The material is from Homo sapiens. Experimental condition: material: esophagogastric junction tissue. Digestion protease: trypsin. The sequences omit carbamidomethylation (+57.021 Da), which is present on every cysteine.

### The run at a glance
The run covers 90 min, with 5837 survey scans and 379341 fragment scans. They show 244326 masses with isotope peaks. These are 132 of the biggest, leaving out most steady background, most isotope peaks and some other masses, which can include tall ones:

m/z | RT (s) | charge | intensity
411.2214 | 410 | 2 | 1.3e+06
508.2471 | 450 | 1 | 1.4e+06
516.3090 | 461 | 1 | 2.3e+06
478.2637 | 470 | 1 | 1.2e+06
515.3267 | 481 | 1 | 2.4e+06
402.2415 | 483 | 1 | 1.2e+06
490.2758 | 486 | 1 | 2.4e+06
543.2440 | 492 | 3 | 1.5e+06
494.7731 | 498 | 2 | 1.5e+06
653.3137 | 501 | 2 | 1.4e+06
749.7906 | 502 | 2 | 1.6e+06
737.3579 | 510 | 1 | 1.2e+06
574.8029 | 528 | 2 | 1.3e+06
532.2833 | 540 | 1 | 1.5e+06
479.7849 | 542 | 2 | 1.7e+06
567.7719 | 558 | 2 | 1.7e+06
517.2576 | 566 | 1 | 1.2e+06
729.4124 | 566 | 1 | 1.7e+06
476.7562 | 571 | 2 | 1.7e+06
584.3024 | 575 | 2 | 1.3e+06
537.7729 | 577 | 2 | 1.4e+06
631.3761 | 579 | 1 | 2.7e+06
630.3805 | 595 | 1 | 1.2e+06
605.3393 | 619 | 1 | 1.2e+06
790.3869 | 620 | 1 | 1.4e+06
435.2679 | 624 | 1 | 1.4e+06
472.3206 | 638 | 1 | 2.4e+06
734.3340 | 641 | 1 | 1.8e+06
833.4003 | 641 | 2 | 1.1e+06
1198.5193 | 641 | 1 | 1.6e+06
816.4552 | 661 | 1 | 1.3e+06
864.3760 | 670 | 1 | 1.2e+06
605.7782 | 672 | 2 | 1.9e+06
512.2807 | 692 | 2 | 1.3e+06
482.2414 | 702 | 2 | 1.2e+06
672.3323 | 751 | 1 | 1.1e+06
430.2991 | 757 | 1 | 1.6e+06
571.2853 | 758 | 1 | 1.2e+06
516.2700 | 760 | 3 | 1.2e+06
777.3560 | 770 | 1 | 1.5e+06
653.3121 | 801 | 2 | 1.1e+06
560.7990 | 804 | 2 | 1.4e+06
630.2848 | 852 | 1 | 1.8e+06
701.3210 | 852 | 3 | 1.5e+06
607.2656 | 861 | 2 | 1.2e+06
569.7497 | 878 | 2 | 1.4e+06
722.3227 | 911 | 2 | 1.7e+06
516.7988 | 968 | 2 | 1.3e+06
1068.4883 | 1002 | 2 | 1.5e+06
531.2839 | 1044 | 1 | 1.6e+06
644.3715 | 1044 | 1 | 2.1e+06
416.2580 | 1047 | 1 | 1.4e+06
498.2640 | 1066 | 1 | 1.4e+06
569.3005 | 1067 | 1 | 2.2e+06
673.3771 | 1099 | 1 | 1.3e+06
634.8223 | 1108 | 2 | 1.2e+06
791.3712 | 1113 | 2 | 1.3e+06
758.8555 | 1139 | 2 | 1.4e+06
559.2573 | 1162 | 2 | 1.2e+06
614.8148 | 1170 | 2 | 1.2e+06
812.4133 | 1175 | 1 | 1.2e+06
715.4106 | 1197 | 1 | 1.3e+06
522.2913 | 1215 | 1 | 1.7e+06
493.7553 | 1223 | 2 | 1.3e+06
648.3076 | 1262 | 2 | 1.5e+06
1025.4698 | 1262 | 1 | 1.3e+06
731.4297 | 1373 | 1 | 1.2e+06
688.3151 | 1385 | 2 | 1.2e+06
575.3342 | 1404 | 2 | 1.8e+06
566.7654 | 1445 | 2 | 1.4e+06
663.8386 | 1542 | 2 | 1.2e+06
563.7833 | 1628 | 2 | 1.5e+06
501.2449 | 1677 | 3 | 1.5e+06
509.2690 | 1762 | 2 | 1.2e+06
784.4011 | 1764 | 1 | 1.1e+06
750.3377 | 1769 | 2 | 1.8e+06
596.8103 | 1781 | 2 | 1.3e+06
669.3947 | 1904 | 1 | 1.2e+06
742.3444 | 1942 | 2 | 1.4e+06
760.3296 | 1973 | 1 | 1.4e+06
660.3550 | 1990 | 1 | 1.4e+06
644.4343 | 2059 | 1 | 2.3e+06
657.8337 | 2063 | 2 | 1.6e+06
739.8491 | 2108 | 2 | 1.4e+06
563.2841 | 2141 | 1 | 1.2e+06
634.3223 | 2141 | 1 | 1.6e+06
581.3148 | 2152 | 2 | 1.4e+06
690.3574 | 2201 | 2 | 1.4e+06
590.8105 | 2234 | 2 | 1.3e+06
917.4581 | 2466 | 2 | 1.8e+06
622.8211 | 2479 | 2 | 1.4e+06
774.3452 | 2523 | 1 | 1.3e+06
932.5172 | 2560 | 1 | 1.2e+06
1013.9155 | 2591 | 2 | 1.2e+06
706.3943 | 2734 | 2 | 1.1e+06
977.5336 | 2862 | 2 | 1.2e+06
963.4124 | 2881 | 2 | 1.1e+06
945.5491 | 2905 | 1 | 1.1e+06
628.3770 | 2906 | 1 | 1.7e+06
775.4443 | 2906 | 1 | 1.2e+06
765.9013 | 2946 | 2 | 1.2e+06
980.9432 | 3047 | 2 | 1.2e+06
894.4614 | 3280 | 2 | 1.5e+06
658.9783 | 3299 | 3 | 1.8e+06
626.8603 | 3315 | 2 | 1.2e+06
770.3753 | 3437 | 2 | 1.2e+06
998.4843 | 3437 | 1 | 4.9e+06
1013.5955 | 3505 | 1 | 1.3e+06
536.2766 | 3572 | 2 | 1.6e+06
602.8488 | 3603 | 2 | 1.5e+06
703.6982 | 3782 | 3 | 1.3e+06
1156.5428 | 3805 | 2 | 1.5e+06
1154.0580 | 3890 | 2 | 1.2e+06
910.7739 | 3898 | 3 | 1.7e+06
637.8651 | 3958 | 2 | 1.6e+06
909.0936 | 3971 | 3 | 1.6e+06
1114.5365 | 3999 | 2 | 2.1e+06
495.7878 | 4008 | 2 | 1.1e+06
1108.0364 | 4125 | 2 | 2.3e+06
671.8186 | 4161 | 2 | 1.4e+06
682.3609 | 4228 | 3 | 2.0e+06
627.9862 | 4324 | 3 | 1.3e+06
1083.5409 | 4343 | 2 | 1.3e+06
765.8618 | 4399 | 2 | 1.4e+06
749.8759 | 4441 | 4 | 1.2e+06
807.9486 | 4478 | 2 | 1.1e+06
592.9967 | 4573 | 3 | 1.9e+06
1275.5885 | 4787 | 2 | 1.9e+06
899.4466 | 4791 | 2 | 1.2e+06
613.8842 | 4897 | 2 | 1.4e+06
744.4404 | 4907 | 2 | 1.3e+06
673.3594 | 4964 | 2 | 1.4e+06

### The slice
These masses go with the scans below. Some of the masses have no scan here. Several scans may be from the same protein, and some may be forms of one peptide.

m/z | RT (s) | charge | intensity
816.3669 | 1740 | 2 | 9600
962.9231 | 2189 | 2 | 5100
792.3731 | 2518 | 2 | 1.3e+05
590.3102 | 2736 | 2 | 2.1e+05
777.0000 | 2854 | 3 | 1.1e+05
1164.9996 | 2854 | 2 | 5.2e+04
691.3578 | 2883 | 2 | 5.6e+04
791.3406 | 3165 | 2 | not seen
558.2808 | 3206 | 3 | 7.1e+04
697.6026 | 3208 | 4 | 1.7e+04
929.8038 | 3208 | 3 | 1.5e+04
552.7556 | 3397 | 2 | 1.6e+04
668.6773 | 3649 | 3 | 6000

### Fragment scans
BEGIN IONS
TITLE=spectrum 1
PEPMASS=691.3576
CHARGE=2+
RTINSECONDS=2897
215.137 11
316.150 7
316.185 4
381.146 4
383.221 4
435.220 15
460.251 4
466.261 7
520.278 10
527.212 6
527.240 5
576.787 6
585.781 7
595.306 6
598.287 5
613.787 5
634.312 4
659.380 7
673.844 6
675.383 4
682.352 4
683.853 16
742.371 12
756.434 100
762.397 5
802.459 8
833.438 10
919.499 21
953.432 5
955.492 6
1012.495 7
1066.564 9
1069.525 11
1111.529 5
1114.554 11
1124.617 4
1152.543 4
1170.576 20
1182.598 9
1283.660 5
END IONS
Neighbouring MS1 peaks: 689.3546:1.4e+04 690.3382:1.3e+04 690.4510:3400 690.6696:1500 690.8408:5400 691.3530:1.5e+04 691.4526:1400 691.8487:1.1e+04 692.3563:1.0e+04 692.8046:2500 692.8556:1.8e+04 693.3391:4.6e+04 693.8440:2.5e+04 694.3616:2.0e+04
What each peak is: 659.380 (y6) | 756.434 (y7) | 919.499 (y8) | 460.251 (y8++) | 1066.564 (y9) | 316.150 (b3) | 682.352 (prec-H2O++) | 527.212 (int(TDFY))
Assignment: VTDFYPGSIQVR (good, 85%); else none of these (speculative, 15%)
Source protein: HLA class II histocompatibility antigen, DP beta 1 chain (HLA-DPB1, P04440)

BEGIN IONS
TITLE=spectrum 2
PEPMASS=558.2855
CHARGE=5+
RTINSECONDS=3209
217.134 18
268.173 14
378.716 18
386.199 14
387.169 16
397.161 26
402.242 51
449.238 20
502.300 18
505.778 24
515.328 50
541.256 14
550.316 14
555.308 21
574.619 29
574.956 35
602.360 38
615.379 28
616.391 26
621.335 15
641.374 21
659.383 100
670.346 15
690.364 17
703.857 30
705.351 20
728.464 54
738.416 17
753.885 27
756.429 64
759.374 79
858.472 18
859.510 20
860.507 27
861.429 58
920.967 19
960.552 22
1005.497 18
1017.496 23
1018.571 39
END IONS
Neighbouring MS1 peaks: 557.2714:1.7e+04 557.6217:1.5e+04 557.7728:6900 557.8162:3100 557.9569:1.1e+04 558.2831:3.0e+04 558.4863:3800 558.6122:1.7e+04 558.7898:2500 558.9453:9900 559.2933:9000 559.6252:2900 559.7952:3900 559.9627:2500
What each peak is: 402.242 (y3) | 515.328 (y4) | 602.360 (y5) | 659.383 (y6) | 756.429 (y7) | 378.716 (y7++) | 670.346 (b6) | 449.238 (b8++) | 505.778 (b9++) | 555.308 (b10++) | 703.857 (b12++) | 861.429 (b15++) | 574.619 (b15+++) | 641.374 (y6-H2O) | 738.416 (y7-H2O) | 397.161 (int(VCH)) | 574.956 (b15+++ M+1)
Assignment: GPLQHHNLLVCHVTDFYPGSIQVR (good, 90%)
Source protein: HLA class II histocompatibility antigen, DP beta 1 chain (HLA-DPB1, P04440)

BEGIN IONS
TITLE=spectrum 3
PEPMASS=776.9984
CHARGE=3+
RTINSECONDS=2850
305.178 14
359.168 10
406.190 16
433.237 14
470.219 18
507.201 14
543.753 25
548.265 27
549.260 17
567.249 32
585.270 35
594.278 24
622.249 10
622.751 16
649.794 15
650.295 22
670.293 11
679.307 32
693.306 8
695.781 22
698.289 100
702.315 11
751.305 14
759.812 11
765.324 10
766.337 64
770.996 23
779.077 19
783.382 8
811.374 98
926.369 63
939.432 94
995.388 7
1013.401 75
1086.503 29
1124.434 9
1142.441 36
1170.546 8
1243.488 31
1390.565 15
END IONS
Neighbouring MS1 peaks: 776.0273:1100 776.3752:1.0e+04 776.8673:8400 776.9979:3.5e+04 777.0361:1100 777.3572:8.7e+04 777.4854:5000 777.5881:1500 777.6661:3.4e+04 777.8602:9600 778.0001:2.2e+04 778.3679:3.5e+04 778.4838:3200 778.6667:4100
What each peak is: 305.178 (y3) | 433.237 (y4) | 548.265 (y5) | 679.307 (y6) | 766.337 (y7) | 926.369 (y8) | 1013.401 (y9) | 507.201 (y9++) | 1142.441 (y10) | 1243.488 (y11) | 622.249 (y11++) | 1390.565 (y12) | 695.781 (y12++) | 759.812 (y13++) | 567.249 (b5) | 698.289 (b6) | 811.374 (b7) | 406.190 (b7++) | 939.432 (b8) | 470.219 (b8++) | 1086.503 (b9) | 543.753 (b9++) | 594.278 (b10++) | 702.315 (b12++) | 995.388 (y9-H2O) | 1124.434 (y10-H2O) | 585.270 (b10-H2O++) | 649.794 (b11-H2O++) | 693.306 (b12-H2O++) | 670.293 (a6) | 783.382 (a7) | 770.996 (prec-H2O+++) | 650.295 (b11-H2O++ M+1)
Assignment: SHNLDMIQFTESCSMDQSAK (firm, 99%)
Source protein: Cathepsin E (CTSE, P14091)

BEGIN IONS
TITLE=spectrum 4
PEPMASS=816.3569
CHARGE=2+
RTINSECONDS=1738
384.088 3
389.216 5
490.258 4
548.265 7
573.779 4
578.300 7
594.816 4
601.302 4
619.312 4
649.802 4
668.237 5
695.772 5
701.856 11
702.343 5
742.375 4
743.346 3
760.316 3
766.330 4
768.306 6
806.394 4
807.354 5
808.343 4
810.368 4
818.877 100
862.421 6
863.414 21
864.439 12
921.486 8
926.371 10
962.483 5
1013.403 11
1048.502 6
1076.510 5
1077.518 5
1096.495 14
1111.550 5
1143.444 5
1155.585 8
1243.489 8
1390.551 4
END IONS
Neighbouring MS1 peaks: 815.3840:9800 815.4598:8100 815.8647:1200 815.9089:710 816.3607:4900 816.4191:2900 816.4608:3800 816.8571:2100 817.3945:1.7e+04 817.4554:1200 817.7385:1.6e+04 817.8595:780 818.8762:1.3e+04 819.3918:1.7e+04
Compared with scan 3, the neutral mass is about 697.27 Da lighter. The peaks in common include scan 3's y5, y7, y8, y9, y11, y12 and y12++.
What each peak is: 548.265 (y5) | 766.330 (y7) | 926.371 (y8) | 1013.403 (y9) | 1243.489 (y11) | 1390.551 (y12) | 695.772 (y12++) | 389.216 (b3) | 490.258 (b4) | 619.312 (b5) | 601.302 (b5-H2O) | 807.354 (prec-H2O++)
Assignment: IQFTESCSMDQSAK (firm, 99%)
Source protein: Cathepsin E (CTSE, P14091)

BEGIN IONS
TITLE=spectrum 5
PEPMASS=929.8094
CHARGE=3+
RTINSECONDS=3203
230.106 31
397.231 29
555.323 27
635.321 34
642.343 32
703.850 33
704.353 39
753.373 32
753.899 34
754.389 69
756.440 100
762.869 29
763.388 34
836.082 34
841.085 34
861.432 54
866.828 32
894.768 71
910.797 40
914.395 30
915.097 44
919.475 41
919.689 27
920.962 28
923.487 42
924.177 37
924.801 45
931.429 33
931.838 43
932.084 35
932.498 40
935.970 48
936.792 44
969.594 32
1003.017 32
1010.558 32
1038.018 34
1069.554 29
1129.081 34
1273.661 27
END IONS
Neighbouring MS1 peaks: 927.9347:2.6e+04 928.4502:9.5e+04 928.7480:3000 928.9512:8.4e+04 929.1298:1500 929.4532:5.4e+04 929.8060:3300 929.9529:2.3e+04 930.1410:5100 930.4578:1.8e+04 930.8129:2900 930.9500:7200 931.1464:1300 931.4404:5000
Same neutral mass as scan 2, in a different charge state and at about the same time. Recurring here: that scan's b12++, b15++ and y7.
What each peak is: 756.440 (y7) | 1010.558 (b9) | 555.323 (b10++) | 635.321 (b11++) | 703.850 (b12++) | 861.432 (b15++) | 704.353 (b12++ M+1)
Assignment: GPLQHHNLLVCHVTDFYPGSIQVR (good, 90%)
Source protein: HLA class II histocompatibility antigen, DP beta 1 chain (HLA-DPB1, P04440)

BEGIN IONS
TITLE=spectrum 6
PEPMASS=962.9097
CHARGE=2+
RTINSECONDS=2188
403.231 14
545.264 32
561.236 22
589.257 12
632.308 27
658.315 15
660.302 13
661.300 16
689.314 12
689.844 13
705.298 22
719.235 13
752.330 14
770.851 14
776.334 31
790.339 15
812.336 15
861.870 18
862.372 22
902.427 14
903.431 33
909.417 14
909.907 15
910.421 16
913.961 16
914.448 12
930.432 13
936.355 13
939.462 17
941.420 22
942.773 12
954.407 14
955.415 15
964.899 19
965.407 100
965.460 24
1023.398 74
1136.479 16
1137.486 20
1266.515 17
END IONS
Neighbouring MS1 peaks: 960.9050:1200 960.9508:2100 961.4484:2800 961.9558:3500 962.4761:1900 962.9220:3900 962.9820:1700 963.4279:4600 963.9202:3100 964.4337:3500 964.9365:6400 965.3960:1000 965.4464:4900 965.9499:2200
What each peak is: 545.264 (y5) | 705.298 (y6) | 776.334 (y7) | 936.355 (y8) | 1023.398 (y9) | 1136.479 (y10) | 812.336 (y15++) | 861.870 (y16++) | 561.236 (b6) | 660.302 (b7) | 902.427 (b9) | 632.308 (a7) | 954.407 (prec-NH3++) | 862.372 (y16++ M+1) | 1137.486 (y10 M+1)
Assignment: AMVGSDVELSCACPEGSR (firm, 99%)
Source protein: ICOS ligand (ICOSLG, O75144)

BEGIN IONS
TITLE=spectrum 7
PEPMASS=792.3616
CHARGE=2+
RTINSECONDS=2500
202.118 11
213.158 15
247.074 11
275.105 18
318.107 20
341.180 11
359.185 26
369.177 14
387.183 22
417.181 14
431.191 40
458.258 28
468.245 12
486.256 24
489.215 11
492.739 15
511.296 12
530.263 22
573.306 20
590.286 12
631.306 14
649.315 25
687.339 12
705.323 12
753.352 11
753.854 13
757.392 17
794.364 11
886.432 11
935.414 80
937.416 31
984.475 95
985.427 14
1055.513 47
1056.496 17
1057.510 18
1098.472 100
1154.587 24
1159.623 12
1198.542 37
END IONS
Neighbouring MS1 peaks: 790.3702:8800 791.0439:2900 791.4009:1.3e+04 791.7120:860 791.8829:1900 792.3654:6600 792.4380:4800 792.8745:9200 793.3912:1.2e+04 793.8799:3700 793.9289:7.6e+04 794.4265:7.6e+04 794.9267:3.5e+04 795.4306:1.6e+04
What each peak is: 590.286 (y4) | 705.323 (y5) | 935.414 (y7) | 1098.472 (y8) | 387.183 (b4) | 486.256 (b5) | 649.315 (b6) | 369.177 (b4-H2O) | 468.245 (b5-H2O) | 631.306 (b6-H2O) | 458.258 (a5)
Assignment: ESGLVYTEDEWQK (good, 90%)
Source protein: OTU domain-containing protein 7B (OTUD7B, Q6GQQ9)

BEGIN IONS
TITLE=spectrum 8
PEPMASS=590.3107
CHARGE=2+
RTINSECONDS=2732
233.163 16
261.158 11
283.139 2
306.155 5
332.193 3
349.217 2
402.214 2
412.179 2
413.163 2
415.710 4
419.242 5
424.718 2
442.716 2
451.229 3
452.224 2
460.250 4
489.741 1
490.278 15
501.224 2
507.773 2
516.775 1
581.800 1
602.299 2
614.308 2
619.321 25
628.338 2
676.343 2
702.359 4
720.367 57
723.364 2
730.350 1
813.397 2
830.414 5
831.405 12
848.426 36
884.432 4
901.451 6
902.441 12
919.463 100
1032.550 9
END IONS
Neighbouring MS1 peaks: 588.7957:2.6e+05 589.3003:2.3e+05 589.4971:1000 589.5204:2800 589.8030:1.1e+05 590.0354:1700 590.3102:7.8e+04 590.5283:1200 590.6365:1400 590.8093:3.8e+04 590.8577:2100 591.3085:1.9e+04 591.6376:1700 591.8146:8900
What each peak is: 720.367 (y5) | 848.426 (y7) | 424.718 (y7++) | 919.463 (y8) | 1032.550 (y9) | 516.775 (y9++) | 261.158 (b2) | 332.193 (b3) | 460.250 (b5) | 702.359 (y5-H2O) | 830.414 (y7-H2O) | 831.405 (y7-NH3) | 415.710 (y7-H2O++) | 901.451 (y8-H2O) | 902.441 (y8-NH3) | 451.229 (y8-H2O++) | 507.773 (y9-H2O++) | 233.163 (a2) | 581.800 (prec-NH3++)
Assignment: FLAGARDHHR (good, 90%)
Source protein: Isoform 2 of PIH1 domain-containing protein 1 (PIH1D1, Q9NWS0-2)

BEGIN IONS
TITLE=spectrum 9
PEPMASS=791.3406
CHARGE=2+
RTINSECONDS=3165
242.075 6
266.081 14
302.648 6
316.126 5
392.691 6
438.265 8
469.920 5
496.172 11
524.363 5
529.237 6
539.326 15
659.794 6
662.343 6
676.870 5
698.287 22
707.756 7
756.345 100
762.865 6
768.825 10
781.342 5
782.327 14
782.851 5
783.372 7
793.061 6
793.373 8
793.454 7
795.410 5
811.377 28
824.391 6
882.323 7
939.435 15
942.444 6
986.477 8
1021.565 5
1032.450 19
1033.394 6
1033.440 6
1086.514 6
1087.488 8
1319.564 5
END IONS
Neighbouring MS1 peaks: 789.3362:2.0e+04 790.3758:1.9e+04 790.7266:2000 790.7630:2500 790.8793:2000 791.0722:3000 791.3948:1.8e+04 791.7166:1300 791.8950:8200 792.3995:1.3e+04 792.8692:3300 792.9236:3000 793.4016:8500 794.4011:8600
Relative to scan 3, the neutral mass is about 747.31 Da lighter. The peaks in common include that scan's b6, b7, b8 and b9. Moved by the same mass: that scan's y11 to 496.172 (y4 here).
What each peak is: 266.081 (y2) | 496.172 (y4) | 698.287 (b6) | 811.377 (b7) | 939.435 (b8) | 1086.514 (b9) | 793.373 (b7-H2O) | 782.327 (prec-H2O++)
Assignment: SHNLDMIQFTESC (good, 85%); else none of these (speculative, 15%)
Source protein: Cathepsin E (CTSE, P14091)

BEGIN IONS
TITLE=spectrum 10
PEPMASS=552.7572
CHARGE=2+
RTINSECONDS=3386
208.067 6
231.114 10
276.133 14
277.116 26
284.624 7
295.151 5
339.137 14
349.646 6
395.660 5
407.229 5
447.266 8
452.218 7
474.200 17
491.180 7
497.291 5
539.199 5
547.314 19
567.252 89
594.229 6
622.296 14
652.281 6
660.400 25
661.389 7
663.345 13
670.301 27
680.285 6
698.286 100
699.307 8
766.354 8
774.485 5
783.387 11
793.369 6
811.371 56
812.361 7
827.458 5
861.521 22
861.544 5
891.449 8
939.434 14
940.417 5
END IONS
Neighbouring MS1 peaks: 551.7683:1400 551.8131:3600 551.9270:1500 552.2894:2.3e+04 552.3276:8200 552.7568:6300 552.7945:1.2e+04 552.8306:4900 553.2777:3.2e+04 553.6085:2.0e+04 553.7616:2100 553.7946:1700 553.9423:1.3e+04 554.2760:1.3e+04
Relative to scan 9, this peptide measures about 477.17 Da lighter. Shared peaks include that scan's b6, b7 and b8.
What each peak is: 407.229 (y3) | 339.137 (b3) | 452.218 (b4) | 567.252 (b5) | 698.286 (b6) | 349.646 (b6++) | 811.371 (b7) | 939.434 (b8) | 276.133 (y2-H2O) | 277.116 (y2-NH3) | 680.285 (b6-H2O) | 793.369 (b7-H2O) | 474.200 (int(NLDM))
Assignment: SHNLDMIQF (firm, 99%)
Source protein: Cathepsin E (CTSE, P14091)

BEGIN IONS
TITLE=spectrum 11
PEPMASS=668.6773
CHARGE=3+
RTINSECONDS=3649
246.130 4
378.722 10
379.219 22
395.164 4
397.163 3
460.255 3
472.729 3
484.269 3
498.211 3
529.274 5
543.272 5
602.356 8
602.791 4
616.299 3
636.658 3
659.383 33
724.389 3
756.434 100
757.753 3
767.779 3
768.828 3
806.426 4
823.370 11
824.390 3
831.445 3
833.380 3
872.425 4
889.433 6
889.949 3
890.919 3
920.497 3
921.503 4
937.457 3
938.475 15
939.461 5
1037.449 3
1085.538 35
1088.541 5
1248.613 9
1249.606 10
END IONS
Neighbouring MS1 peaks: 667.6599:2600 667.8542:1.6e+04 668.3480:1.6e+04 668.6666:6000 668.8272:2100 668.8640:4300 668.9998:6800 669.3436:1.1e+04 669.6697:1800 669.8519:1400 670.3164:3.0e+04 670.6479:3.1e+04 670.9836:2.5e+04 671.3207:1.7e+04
Against scan 1, the neutral mass is about 622.31 Da heavier. Recurring here: that scan's y6, y7 and y8++. Shifted by that mass: scan 1's b3 to 938.475 (b8 here).
What each peak is: 602.356 (y5) | 659.383 (y6) | 756.434 (y7) | 378.722 (y7++) | 460.255 (y8++) | 889.433 (y15++) | 938.475 (b8) | 1085.538 (b9) | 543.272 (b9++) | 1248.613 (b10) | 937.457 (y16-NH3++) | 397.163 (int(VCH)) | 498.211 (int(CHVT)) | 1249.606 (b10 M+1)
Assignment: LLVCHVTDFYPGSIQVR (good, 90%)
Source protein: HLA class II histocompatibility antigen, DP beta 1 chain (HLA-DPB1, P04440)

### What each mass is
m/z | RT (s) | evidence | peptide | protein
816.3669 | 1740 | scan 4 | IQFTESCSMDQSAK | CTSE
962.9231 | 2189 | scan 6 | AMVGSDVELSCACPEGSR | ICOSLG
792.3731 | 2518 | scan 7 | ESGLVYTEDEWQK | OTUD7B
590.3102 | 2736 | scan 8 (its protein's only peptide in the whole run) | FLAGARDHHR | PIH1D1 (rests on one peptide)
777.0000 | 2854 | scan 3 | SHNLDMIQFTESCSMDQSAK | CTSE
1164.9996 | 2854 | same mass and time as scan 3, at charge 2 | SHNLDMIQFTESCSMDQSAK | CTSE
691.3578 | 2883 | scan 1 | VTDFYPGSIQVR | HLA-DPB1
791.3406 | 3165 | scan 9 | SHNLDMIQFTESC | CTSE
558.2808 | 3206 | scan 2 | GPLQHHNLLVCHVTDFYPGSIQVR | HLA-DPB1
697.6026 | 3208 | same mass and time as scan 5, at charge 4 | GPLQHHNLLVCHVTDFYPGSIQVR | HLA-DPB1
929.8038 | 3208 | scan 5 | GPLQHHNLLVCHVTDFYPGSIQVR | HLA-DPB1
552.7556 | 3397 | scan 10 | SHNLDMIQF | CTSE
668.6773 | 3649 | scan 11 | LLVCHVTDFYPGSIQVR | HLA-DPB1

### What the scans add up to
- Scans 1, 2, 5 and 11: 3 peptides of HLA class II histocompatibility antigen, DP beta 1 chain (HLA-DPB1, P04440). These scans cover residues 134-157 of its 258 residues.
- Scans 3, 4, 9 and 10: 4 peptides of Cathepsin E (CTSE, P14091). These scans cover residues 48-67 of its 396 residues.